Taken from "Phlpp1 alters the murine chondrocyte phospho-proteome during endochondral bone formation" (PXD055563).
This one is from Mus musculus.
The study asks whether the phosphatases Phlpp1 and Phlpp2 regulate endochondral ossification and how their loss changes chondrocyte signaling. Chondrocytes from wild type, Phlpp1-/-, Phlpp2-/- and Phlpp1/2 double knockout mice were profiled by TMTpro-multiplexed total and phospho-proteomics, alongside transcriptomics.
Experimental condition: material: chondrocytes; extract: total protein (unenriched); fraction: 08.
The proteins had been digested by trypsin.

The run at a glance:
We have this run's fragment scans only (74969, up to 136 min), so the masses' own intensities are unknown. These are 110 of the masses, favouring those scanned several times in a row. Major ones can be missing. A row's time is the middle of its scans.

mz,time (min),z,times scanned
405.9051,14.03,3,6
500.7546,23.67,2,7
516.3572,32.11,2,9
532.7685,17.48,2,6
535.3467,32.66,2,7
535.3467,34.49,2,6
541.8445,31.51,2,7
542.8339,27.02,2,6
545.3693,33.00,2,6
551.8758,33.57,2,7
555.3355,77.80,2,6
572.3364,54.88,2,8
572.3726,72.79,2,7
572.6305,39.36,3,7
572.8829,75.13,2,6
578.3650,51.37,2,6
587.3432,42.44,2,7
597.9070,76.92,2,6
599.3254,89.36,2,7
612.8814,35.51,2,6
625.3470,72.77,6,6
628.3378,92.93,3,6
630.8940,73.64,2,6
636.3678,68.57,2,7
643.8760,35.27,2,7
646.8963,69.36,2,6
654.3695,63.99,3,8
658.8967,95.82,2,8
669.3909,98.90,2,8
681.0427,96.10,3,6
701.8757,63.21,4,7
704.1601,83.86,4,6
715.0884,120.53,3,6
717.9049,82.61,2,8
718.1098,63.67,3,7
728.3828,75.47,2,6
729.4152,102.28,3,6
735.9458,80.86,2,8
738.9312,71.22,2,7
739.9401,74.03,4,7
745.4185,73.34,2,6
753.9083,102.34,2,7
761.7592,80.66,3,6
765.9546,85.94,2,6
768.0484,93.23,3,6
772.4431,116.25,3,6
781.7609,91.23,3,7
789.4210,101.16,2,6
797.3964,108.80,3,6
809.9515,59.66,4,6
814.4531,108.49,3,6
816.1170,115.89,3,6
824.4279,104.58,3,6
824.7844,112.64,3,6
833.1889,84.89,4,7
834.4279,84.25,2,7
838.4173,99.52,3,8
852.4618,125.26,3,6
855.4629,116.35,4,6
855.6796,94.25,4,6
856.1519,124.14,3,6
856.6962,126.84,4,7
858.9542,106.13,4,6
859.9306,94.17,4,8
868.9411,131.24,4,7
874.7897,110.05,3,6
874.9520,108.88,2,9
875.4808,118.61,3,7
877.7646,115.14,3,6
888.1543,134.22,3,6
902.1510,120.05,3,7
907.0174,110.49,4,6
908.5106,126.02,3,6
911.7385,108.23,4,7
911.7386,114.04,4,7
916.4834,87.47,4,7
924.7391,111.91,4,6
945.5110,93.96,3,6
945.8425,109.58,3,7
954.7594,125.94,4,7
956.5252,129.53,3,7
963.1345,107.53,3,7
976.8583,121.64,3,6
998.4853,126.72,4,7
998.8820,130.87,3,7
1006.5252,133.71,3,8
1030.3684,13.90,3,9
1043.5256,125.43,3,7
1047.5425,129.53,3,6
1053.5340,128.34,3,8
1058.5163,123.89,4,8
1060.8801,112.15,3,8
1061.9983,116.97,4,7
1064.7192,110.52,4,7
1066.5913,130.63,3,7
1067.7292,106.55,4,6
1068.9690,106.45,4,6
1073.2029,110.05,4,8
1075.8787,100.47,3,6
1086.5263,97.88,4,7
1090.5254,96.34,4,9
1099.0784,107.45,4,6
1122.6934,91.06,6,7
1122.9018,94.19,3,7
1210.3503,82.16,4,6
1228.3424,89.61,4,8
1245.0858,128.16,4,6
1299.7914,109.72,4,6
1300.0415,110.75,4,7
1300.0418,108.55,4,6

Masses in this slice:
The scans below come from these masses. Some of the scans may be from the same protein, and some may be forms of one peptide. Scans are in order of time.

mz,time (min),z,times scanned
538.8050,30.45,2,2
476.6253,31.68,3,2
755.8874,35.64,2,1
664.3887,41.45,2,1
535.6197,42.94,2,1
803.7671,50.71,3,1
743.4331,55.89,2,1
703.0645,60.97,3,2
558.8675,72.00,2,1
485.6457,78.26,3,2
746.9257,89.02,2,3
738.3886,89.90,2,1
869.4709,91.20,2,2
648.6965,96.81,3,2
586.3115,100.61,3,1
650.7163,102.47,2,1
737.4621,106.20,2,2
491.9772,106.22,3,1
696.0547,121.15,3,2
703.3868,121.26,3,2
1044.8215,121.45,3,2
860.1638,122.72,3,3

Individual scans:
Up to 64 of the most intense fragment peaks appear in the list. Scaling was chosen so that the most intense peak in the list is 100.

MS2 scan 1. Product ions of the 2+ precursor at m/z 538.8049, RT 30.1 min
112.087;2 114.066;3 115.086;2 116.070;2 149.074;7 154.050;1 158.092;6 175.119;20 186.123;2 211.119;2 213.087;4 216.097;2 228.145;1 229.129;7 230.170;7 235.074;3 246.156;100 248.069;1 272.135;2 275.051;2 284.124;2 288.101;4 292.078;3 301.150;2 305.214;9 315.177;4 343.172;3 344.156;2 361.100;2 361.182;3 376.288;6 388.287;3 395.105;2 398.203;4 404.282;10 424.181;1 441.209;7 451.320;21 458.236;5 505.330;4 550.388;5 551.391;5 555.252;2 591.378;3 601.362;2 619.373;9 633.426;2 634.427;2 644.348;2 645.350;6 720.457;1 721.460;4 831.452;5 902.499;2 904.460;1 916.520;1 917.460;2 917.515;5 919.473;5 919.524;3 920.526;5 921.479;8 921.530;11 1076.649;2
Ranked matches: {"[TMTpro]-VTNPN[Deamidated]AR": 0.99}
Fragment annotation:
ion	m/z
y2	246.156
y1	175.119
b1	404.282
tag ion	305.214
b3	619.373
y2-17	229.129
y4-17	441.209
y1-17	158.092
a1	376.288
y4	458.236
b5	831.452
b2	505.330
int. PN[Deamidated]	213.087
y3-18	343.172
a3	591.378
y3	361.182
y3-17	344.156
int. PN[Deamidated]A	284.124
int. TN	216.097
y5-17	555.252
immonium R-17	112.087
b3-18	601.362
y2-18	228.145

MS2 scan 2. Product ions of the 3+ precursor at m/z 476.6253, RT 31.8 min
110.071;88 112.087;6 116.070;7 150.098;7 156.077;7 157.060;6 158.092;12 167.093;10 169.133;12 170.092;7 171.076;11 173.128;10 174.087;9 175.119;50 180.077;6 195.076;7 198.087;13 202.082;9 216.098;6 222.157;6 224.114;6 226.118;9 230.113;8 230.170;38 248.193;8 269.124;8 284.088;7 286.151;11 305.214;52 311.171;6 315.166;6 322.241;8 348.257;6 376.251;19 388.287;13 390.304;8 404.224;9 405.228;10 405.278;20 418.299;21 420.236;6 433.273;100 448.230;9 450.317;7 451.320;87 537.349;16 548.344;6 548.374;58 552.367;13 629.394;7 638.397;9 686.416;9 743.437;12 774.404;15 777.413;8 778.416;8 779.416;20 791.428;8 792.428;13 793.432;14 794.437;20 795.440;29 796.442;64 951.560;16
Ranked matches: {"[TMTpro]-QPVGGHPK[TMTpro]": 0.99}
Fragment annotation:
ion	m/z
b1	433.273
immonium H	110.071
y1	451.320
y2	548.374
tag ion	305.214
a1	405.278
b5	743.437
b4	686.416
int. PVGGH	448.230
b3	629.394
int. PVGG	311.171

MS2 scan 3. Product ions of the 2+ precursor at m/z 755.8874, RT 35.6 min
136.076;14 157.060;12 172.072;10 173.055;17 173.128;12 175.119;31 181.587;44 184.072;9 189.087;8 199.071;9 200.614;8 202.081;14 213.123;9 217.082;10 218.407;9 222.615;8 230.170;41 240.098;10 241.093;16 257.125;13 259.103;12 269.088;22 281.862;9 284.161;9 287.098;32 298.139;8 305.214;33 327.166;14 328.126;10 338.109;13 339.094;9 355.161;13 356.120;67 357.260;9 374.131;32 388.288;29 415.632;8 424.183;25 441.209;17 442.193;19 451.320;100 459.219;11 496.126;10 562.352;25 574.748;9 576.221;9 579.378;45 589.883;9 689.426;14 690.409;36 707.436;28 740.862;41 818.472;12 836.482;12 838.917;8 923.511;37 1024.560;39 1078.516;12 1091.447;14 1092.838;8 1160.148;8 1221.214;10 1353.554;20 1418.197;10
Ranked matches: {"DGNSLTSEQQK[TMTpro]": 0.99}
Fragment annotation:
ion	m/z
y1	451.320
b4-18	356.120
y2	579.378
y6	1024.560
y5	923.511
y3-17	690.409
tag ion	305.214
b4	374.131
b3	287.098
y3	707.436
y2-17	562.352
b3-18	269.088
b2	173.055
y3-18	689.426
int. NS	202.081
int. QQ	257.125
y4-18	818.472
a3	259.103
y4	836.482
int. GN	172.072
int. SE	217.082
int. SE-18	199.071
int. NS-18	184.072
int. TS	189.087

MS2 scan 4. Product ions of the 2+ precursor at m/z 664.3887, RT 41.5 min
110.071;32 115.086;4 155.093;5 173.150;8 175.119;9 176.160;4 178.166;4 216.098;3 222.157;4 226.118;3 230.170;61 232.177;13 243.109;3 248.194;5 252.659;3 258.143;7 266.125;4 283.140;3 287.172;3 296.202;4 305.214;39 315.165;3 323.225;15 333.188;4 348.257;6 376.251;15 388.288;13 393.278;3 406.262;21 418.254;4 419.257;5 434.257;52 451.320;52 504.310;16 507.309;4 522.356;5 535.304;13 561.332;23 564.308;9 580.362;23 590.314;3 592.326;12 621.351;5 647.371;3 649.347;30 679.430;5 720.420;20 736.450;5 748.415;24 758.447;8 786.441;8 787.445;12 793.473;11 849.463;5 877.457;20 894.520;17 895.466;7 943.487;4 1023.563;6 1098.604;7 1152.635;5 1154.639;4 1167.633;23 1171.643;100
Ranked matches: {"[TMTpro]-ETGGVEK[TMTpro]": 0.99}
Fragment annotation:
ion	m/z
b1	434.257
y1	451.320
tag ion	305.214
b4	649.347
b5	748.415
y2	580.362
a1	406.262
a5	720.420
b6	877.457
y6	894.520
b2	535.304
b3	592.326
y5	793.473
a4	621.351
y3	679.430
y4	736.450
a6	849.463
a2	507.309
int. TGG	216.098
int. TGGV	315.165

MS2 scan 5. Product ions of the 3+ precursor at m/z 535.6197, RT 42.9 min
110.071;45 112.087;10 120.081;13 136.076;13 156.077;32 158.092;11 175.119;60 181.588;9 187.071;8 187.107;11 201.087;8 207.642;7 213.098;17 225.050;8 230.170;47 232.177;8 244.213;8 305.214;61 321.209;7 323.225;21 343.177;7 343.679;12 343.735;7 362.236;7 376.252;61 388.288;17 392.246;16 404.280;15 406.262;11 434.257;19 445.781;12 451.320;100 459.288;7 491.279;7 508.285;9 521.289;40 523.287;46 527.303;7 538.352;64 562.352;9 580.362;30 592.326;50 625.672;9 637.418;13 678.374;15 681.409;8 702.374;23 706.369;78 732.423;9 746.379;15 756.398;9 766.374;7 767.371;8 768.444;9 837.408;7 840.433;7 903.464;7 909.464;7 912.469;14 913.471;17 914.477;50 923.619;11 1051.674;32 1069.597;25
Ranked matches: {"[TMTpro]-SEANMSTEK[TMTpro]": 0.99}
Fragment annotation:
ion	m/z
y1	451.320
b4	706.369
tag ion	305.214
b3	592.326
b2	521.289
y2	580.362
b1	392.246
a4	678.374
y2-18	562.352
y4	768.444
y3	681.409
b5	837.408

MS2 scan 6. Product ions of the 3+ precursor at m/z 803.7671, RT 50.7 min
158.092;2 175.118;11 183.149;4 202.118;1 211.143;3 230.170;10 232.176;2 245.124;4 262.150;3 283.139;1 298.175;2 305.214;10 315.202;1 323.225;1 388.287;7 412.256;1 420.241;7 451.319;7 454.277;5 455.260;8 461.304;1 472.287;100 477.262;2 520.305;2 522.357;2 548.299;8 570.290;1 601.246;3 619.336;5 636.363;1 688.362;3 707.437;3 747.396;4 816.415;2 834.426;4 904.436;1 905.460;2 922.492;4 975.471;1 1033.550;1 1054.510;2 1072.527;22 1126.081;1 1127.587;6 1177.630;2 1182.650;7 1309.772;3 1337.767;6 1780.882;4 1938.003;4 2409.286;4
Ranked matches: {"[TMTpro]-DGAAQSAK[TMTpro]PASETDPLSR": 0.99}
Fragment annotation:
ion	m/z
y4	472.287
y10	1072.527
y1	175.118
tag ion	305.214
b3	548.299
y4-17	455.260
b1	420.241
b8	1337.767
y4-18	454.277
b4	619.336
y15-18^2	922.492
b5	747.396
y2-17	245.124
b14	1938.003
precursor	2409.286
b6	834.426
int. PL-28	183.149
int. PASETD	601.246
a8	1309.772
y2	262.150
int. PL	211.143
y6	688.362
b2	477.262
a3	520.305
y1-17	158.092
b7	905.460
int. PLS	298.175
y10-18	1054.510
b6-18	816.415
y9	975.471
y5-17	570.290
y8	904.436

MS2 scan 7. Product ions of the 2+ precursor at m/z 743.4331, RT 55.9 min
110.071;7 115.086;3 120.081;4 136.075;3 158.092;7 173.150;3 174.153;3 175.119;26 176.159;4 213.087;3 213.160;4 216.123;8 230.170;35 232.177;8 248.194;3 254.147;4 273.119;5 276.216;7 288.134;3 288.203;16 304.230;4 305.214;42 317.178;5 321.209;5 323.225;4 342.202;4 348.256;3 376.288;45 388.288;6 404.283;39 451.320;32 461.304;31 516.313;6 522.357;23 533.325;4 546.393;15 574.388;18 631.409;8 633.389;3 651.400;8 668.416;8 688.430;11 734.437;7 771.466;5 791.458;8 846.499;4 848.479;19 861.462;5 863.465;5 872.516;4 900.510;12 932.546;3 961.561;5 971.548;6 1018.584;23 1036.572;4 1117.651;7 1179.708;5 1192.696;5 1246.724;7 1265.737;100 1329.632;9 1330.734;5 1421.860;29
Ranked matches: {"[TMTpro]-VGLGGM[Oxidation]EAK[TMTpro]": 0.99}
Fragment annotation:
ion	m/z
a1	376.288
tag ion	305.214
b1	404.283
y1	451.320
b2	461.304
y2	522.357
y8-64	1018.584
y6-64	848.479
b3	574.388
a3	546.393
b7-64	900.510
b5	688.430
y3	651.400
y5-64	791.458
b4	631.409
y4-64	734.437
b8-64	971.548
y7-64	961.561
b6-64	771.466
y3-18	633.389

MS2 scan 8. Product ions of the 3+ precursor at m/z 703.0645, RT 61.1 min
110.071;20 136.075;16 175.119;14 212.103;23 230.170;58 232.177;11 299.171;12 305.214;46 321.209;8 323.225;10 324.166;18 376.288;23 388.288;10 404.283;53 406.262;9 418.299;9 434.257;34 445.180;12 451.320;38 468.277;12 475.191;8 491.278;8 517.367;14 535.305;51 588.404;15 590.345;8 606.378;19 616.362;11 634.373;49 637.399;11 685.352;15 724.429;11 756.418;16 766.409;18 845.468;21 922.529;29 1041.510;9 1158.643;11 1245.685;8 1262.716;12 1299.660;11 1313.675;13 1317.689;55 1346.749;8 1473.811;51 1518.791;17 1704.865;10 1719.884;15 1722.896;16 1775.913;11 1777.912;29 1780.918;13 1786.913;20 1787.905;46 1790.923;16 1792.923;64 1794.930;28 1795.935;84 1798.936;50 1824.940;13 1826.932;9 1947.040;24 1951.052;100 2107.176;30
Ranked matches: {"[TMTpro]-ETVPNPSRPTSWK[TMTpro]": 0.99}
Fragment annotation:
ion	m/z
y10	1473.811
b2	535.305
b3	634.373
tag ion	305.214
y1	451.320
b1	434.257
precursor	2107.176
y5	922.529
b5	845.468
a3	606.378
y8	1262.716
b3-18	616.362
y3	724.429
y2	637.399
a1	406.262
y8-17	1245.685

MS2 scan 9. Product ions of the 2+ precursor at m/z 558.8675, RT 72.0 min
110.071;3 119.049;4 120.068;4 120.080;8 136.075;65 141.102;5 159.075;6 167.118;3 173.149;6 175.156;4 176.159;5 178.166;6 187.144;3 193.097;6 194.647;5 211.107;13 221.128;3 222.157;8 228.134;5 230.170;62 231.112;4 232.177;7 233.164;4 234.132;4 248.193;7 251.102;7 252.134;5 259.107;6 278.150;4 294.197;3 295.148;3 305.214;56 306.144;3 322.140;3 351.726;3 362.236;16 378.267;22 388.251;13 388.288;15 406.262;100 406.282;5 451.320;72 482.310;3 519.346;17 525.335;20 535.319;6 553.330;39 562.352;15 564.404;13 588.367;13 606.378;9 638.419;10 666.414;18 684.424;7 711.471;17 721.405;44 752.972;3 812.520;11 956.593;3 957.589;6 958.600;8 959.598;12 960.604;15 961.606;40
Ranked matches: no reliable match

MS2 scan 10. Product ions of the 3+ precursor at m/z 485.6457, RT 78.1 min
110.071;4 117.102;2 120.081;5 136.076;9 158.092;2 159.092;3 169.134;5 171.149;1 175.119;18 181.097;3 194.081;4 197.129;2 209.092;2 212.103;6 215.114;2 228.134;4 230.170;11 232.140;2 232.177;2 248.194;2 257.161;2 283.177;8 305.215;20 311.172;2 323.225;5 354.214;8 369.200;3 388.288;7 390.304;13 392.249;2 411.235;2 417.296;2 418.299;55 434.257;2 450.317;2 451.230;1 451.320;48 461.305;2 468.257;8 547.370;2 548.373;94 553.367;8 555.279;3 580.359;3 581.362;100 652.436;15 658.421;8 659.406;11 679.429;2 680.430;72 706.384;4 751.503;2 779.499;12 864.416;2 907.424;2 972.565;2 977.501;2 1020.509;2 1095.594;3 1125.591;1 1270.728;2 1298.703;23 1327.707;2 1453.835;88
Ranked matches: {"[TMTpro]-IYVVQPK[TMTpro]": 0.99}
Fragment annotation:
ion	m/z
b2	581.362
y2	548.373
b3	680.430
b1	418.299
y1	451.320
tag ion	305.215
a3	652.436
a1	390.304
b4	779.499
y3-17	659.406
immonium Y	136.076
y3-18	658.421
a2	553.367
int. VQ	228.134
a4	751.503

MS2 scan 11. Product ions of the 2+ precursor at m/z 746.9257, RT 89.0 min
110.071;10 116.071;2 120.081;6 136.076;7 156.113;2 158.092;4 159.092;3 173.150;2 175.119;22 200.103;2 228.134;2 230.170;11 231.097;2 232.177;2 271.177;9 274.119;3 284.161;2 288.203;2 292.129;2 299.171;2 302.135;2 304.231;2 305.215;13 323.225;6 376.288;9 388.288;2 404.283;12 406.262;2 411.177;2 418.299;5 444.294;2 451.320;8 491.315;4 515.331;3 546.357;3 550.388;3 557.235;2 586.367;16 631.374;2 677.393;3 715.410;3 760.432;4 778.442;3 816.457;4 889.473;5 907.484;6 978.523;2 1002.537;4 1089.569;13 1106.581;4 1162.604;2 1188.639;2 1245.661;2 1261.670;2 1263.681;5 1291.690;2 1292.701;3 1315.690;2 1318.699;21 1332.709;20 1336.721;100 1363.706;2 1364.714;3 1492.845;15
Ranked matches: {"[TMTpro]-VSWTEAAGVIR": 0.99}
Fragment annotation:
ion	m/z
y1	175.119
y6	586.367
precursor	1492.845
tag ion	305.215
y10	1089.569
b1	404.283
a1	376.288
y2-17	271.177
b5	907.484
b5-18	889.473
b8	1106.581
y8	816.457
y1-17	158.092
y9	1002.537
b2	491.315
b4-18	760.432
y5	515.331
b4	778.442
y7	715.410
b3	677.393
immonium W	159.092
y4	444.294
b6	978.523
int. TEA	302.135
y2	288.203
int. AAG	200.103
int. AAGV	299.171
int. AGV	228.134

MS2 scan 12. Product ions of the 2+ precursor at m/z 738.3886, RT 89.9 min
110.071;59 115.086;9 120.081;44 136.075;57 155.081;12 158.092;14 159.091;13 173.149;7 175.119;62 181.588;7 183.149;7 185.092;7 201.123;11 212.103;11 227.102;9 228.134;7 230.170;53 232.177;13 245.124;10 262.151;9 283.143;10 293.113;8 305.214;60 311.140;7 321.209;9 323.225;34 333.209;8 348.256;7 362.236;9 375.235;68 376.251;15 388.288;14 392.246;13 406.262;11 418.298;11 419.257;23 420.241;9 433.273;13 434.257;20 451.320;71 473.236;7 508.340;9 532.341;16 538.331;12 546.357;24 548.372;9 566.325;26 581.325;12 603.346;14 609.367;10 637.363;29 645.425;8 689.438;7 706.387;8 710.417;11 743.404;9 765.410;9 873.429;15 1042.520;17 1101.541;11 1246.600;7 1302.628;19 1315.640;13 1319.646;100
Ranked matches: {"[TMTpro]-EFYELDLSR": 0.99}
Fragment annotation:
ion	m/z
y3	375.235
y1	175.119
tag ion	305.214
immonium Y	136.075
immonium F	120.081
b1	434.257
y8	1042.520
b4	873.429
y5	603.346
y1-17	158.092
b2	581.325
a1	406.262
b6	1101.541
y2-17	245.124
y2	262.151
y4-17	473.236

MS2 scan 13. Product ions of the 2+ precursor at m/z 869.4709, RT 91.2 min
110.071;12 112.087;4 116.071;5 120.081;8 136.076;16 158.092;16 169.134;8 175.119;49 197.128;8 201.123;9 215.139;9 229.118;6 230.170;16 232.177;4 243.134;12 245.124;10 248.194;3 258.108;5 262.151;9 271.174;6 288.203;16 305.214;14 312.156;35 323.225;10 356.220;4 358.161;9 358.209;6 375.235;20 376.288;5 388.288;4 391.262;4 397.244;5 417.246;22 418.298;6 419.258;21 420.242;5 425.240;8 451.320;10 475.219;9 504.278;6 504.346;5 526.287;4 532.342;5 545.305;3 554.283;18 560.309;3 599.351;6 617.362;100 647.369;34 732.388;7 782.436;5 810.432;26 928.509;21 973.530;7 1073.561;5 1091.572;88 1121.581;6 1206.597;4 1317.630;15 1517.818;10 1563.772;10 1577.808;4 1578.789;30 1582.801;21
Ranked matches: {"[TMTpro]-NIDYPVDLEISR": 0.99}
Fragment annotation:
ion	m/z
y5	617.362
y9	1091.572
y1	175.119
int. PVD	312.156
b3	647.369
b4	810.432
b1	419.258
y8	928.509
y3	375.235
int. PVDLE	554.283
immonium Y	136.076
y1-17	158.092
tag ion	305.214
int. LE	243.134
y2-17	245.124
int. DYPV	475.219
int. LE-28	215.139
y2	262.151
int. IS	201.123
int. DLE	358.161
int. PV-28	169.134
int. PVDL	425.240
int. PV	197.128
y6	732.388
y4	504.278
y3-17	358.209
b7	1121.581
y5-18	599.351
int. ID	229.118
y9-18	1073.561
a4	782.436
b2	532.342
a2	504.346
y10	1206.597
a1	391.262
int. LEI	356.220
immonium R-17	112.087

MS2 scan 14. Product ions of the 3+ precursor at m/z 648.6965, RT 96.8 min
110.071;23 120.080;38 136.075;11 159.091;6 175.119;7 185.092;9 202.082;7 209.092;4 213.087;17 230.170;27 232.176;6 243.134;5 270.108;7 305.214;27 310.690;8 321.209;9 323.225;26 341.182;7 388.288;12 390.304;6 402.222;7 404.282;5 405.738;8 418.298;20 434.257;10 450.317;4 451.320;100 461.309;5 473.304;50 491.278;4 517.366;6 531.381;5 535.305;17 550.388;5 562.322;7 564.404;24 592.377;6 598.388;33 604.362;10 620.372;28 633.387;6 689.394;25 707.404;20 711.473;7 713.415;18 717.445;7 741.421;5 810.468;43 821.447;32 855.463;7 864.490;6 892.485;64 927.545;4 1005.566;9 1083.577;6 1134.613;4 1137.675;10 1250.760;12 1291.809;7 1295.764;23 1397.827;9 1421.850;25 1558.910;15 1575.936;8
Ranked matches: {"[TMTpro]-PAFSNALEPDFK[TMTpro]": 0.99}
Fragment annotation:
ion	m/z
y1	451.320
b6	892.485
b2	473.304
y4	810.468
immonium F	120.080
y2	598.388
b5	821.447
b3	620.372
tag ion	305.214
b4-18	689.394
b4	707.404
y3	713.415
int. PD	213.087
int. PD-28	185.092
b7	1005.566
y4^2	405.738
int. SN	202.082
y7^2	562.322
a3	592.377
a6	864.490
int. LE	243.134
b8	1134.613

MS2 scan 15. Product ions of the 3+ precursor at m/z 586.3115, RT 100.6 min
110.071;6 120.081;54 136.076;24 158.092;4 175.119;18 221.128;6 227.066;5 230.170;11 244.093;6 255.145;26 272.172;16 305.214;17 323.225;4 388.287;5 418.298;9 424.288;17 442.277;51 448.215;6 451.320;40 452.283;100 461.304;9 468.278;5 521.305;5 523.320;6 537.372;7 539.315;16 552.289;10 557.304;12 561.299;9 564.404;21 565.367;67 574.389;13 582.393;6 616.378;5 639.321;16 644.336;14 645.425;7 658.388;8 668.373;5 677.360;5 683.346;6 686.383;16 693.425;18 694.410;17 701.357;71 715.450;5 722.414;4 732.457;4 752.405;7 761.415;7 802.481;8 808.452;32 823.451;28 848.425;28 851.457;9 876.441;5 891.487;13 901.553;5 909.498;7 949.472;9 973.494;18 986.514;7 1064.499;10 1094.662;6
Ranked matches: {"[TMTpro]-FLQDTFGSDGLPR": 0.99}
Fragment annotation:
ion	m/z
b1	452.283
y7	701.357
b2	565.367
immonium F	120.081
y4	442.277
b4	808.452
y8	848.425
y2-17	255.145
b3	693.425
y1	175.119
tag ion	305.214
a1	424.288
y2	272.172
y6	644.336
b5-18	891.487
y5	557.304
y10	1064.499
y9	949.472
b5	909.498
a2	537.372
int. QD	244.093
y7-18	683.346
y1-17	158.092

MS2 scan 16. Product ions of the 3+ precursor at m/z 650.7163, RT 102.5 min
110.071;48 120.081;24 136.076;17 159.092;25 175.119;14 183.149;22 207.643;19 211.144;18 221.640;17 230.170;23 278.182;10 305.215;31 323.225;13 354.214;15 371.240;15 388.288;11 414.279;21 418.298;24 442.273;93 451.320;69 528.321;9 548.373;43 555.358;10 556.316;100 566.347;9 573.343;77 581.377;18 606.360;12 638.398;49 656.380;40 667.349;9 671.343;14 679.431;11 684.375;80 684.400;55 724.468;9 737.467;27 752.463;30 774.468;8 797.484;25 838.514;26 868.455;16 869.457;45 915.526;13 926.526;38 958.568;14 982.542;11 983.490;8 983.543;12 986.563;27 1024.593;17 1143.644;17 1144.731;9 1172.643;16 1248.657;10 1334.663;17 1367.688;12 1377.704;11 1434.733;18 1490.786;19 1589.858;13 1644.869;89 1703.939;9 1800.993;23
Ranked matches: {"[TMTpro]-HLELEWTVGPIPVR": 0.90}
Fragment annotation:
ion	m/z
b1	442.273
b3	684.400
y6	638.398
immonium H	110.071
b5	926.526
tag ion	305.215
y7	737.467
y8	838.514
immonium W	159.092
b4	797.484
a1	414.279
y5	581.377
y9	1024.593
b1^2	221.640
y3-17	354.214
y3	371.240
y1	175.119
b2	555.358
b2^2	278.182

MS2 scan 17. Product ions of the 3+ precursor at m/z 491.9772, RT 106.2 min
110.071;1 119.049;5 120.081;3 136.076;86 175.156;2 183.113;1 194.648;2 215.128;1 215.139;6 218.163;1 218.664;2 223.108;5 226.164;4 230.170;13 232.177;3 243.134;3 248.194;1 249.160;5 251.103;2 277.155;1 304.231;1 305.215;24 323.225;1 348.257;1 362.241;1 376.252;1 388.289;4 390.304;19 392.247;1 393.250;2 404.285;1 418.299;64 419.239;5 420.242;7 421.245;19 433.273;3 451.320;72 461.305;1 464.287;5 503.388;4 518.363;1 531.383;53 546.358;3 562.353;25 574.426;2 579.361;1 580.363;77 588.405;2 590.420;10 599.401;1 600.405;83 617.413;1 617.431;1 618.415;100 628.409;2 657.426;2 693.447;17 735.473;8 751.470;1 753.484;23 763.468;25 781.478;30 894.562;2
Ranked matches: {"[TMTpro]-LLSYLEK[TMTpro]": 0.45, "[TMTpro]-ILSYLEK[TMTpro]": 0.45}
Mass alone cannot separate the I and L versions.
Fragment annotation (first sequence):
ion	m/z
b3	618.415
immonium Y	136.076
b3-18	600.405
y2	580.363
y1	451.320
b1	418.299
b2	531.383
b4	781.478
y2-18	562.353
b4-18	763.468
tag ion	305.215
a4	753.484
a1	390.304
y3	693.447
a3	590.420
y4-17^2	420.242
int. LE-28	215.139
int. SY-28	223.108
int. YL-28	249.160
a2	503.388
y1^2	226.164
int. LE	243.134
b5	894.562
int. SY	251.103
int. YL	277.155

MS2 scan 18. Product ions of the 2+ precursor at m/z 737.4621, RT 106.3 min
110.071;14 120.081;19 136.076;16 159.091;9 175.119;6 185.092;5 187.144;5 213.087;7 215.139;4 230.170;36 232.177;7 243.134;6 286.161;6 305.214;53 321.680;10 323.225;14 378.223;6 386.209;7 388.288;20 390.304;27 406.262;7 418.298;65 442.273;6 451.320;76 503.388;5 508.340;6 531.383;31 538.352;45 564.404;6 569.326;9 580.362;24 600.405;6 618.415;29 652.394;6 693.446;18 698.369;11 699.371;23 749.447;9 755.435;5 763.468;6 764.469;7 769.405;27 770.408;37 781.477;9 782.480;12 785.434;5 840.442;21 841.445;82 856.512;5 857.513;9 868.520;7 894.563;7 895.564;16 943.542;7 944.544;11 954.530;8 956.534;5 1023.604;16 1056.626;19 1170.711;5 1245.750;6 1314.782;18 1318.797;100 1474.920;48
Ranked matches: {"[TMTpro]-LLSYLEK[TMTpro]": 0.45, "[TMTpro]-ILSYLEK[TMTpro]": 0.45}
Mass alone cannot separate the I and L versions.
Fragment annotation (first sequence):
ion	m/z
y1	451.320
b1	418.298
tag ion	305.214
b2	531.383
b3	618.415
a1	390.304
y2	580.362
y6	1056.626
y3	693.446
immonium Y	136.076
b6	1023.604
b4	781.477
y5	943.542
b5	894.563
b4-18	763.468
b3-18	600.405
y4	856.512
a2	503.388

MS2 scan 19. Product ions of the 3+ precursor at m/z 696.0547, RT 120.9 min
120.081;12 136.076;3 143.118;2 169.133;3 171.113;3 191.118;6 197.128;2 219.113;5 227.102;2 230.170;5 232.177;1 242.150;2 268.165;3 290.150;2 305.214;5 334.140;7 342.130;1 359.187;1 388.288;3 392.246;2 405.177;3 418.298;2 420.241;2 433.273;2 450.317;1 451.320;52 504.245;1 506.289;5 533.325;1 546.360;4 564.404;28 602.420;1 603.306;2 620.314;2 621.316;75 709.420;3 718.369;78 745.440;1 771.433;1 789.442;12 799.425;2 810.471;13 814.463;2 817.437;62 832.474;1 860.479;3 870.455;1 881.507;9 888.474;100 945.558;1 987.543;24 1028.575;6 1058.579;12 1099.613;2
Ranked matches: {"[TMTpro]-SNDPVAVAFADMLK[TMTpro]": 0.99}
Fragment annotation:
ion	m/z
b6	888.474
b4	718.369
b3	621.316
b5	817.437
y1	451.320
y2	564.404
b7	987.543
y4	810.471
b8	1058.579
a5	789.442
immonium F	120.081
y5	881.507
int. FAD	334.140
y6	1028.575
int. AF-28	191.118
int. AF	219.113
tag ion	305.214
b2	506.289
a6	860.479
int. VA	171.113
int. AFAD	405.177
int. PVA	268.165
int. PV-28	169.133
y7	1099.613
int. VA-28	143.118
int. AVA	242.150
int. PV	197.128
b5-18	799.425
int. AFA	290.150
b1	392.246
b3-18	603.306

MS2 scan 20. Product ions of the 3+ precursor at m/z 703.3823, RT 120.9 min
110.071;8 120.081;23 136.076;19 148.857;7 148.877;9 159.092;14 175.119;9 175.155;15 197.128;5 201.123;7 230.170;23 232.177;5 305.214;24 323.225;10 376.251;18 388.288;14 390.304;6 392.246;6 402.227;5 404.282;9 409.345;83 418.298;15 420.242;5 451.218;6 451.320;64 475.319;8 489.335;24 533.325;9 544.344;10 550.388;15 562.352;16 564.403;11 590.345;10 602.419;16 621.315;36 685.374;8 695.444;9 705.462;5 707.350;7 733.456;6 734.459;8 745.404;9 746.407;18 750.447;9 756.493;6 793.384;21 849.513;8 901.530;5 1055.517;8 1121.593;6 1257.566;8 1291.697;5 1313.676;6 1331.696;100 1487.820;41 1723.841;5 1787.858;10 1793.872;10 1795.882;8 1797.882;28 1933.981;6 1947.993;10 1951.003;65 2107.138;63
Relative to scan 19, this peptide measures about 21.98 Da heavier. The peaks in common include scan 19's b1, b3, y1 and y2. Shifted by that mass: that scan's y7 to 1121.593.
Ranked matches: {"[TMTpro]-SNDPVAVAFADMLK[TMTpro] with a sodium ion in place of a proton (+21.982 Da) (unlocalised)": 0.90}
Fragment annotation:
ion	m/z
y1	451.320
y11	1487.820
b3	621.315
tag ion	305.214
immonium F	120.081
y2	564.403
y3	695.444
b1	392.246
y7	1121.593
y9	1291.697

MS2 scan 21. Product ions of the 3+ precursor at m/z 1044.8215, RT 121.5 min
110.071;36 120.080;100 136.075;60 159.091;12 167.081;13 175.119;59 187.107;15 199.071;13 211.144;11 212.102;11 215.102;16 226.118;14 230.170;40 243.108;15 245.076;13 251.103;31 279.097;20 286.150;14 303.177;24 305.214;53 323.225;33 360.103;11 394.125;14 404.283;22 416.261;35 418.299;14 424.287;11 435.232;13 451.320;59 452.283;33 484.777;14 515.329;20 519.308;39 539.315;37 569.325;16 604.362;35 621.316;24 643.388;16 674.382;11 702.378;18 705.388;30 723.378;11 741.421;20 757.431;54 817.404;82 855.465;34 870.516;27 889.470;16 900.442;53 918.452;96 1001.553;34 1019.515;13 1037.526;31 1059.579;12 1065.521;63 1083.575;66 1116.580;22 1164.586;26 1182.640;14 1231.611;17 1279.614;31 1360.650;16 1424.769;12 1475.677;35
Ranked matches: {"[TMTpro]-FSYDTFVDYDVDEDDMINQVLQR at M+1": 0.99}
Fragment annotation:
ion	m/z
immonium F	120.080
b5	918.452
b4	817.404
b6	1065.521
immonium Y	136.075
y1	175.119
y6	757.431
tag ion	305.214
b5-18	900.442
b2	539.315
y3	416.261
y12	1475.677
y8	1001.553
b1	452.283
a6	1037.526
int. SY	251.103
b8	1279.614
y7	870.516
b7	1164.586
y2	303.177
y9	1116.580
int. YD	279.097
y4	515.329
b3	702.378
y10	1231.611
y11	1360.650
y5	643.388
int. VD	215.102
int. VD-28	187.107
int. NQ	243.108
y2-17	286.150
int. DYD	394.125
int. DE	245.076
a1	424.287
int. DED	360.103
a3	674.382

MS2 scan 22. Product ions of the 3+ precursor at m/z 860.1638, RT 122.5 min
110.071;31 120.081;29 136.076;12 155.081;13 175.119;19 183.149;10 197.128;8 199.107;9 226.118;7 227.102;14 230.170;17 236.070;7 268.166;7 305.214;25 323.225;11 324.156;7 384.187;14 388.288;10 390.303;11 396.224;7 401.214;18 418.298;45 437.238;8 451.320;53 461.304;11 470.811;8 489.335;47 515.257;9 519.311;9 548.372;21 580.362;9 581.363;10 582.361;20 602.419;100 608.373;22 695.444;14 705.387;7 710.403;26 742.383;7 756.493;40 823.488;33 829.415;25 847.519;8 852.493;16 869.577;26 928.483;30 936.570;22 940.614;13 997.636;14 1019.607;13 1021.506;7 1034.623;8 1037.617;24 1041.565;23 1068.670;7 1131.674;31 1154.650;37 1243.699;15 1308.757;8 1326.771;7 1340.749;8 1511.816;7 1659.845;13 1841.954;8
Ranked matches: {"[TMTpro]-LYELLTHC[Carbamidomethyl]IPPEIIMK[TMTpro]": 0.90}
Fragment annotation:
ion	m/z
y1	451.320
b1	418.298
b4	823.488
y7	1131.674
immonium H	110.071
b3	710.403
tag ion	305.214
b6	1037.617
b5	936.570
y2	582.361
y3	695.444
b6-18	1019.607
immonium Y	136.076
a1	390.303
b2	581.363
y6	1034.623
int. IPPE	437.238
int. PPE	324.156

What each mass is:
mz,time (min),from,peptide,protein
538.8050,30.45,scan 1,[TMTpro]-VTNPN[Deamidated]AR,Rpl32
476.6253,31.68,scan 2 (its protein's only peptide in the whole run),[TMTpro]-QPVGGHPK[TMTpro],Icam1 (rests on one peptide)
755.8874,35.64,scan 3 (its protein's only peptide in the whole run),DGNSLTSEQQK[TMTpro],Lpcat3 (rests on one peptide)
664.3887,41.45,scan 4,[TMTpro]-ETGGVEK[TMTpro],Rad21
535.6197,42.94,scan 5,[TMTpro]-SEANMSTEK[TMTpro],Sltm
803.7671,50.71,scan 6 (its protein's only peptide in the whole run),[TMTpro]-DGAAQSAK[TMTpro]PASETDPLSR,Rnf114 (rests on one peptide)
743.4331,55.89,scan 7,[TMTpro]-VGLGGM[Oxidation]EAK[TMTpro],Aldh18a1
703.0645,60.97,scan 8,[TMTpro]-ETVPNPSRPTSWK[TMTpro],Sltm
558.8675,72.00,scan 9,unassigned,-
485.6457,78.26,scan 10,[TMTpro]-IYVVQPK[TMTpro],Spag9
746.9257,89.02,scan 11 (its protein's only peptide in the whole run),[TMTpro]-VSWTEAAGVIR,Cryzl1 (rests on one peptide)
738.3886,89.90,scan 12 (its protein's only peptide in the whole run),[TMTpro]-EFYELDLSR,Mad2l1bp (rests on one peptide)
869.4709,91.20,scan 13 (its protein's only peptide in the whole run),[TMTpro]-NIDYPVDLEISR,Usp10 (rests on one peptide)
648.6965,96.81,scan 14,[TMTpro]-PAFSNALEPDFK[TMTpro],Dag1
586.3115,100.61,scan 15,[TMTpro]-FLQDTFGSDGLPR,Man2b1
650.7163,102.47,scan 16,[TMTpro]-HLELEWTVGPIPVR,Man2b1
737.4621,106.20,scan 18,[TMTpro]-LLSYLEK[TMTpro] (I or L uncertain),Tmod3 (or a close relative)
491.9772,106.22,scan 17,[TMTpro]-LLSYLEK[TMTpro] (I or L uncertain),Tmod3 (or a close relative)
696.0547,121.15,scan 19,[TMTpro]-SNDPVAVAFADMLK[TMTpro],Tmod3
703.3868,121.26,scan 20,[TMTpro]-SNDPVAVAFADMLK[TMTpro] + a sodium ion in place of a proton (+21.982 Da) (site open),Tmod3
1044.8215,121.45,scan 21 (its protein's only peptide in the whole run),[TMTpro]-FSYDTFVDYDVDEDDMINQVLQR at M+1,Rnf114 (rests on one peptide)
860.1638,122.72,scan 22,[TMTpro]-LYELLTHC[Carbamidomethyl]IPPEIIMK[TMTpro],Rfc3

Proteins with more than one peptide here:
- Scans 5 and 8: 2 peptides of SAFB-like transcription modulator (Sltm, Q8CH25). These scans cover residues 869-890 of its 1031 residues.
- Scans 6 and 21: 2 peptides of E3 ubiquitin-protein ligase RNF114 (Rnf114, Q9ET26). These scans cover residues 10-27 and 202-224 of its 229 residues.
- Scans 15 and 16: 2 peptides of Lysosomal alpha-mannosidase (Man2b1, O09159). These scans cover residues 178-190 and 710-723 of its 1013 residues.
- Scans 17, 18, 19 and 20: 2 peptides of Tropomodulin-3 (Tmod3, Q9JHJ0). These scans cover residues 69-75 and 239-252 of its 352 residues. 1 of the peptides could also come from a close relative.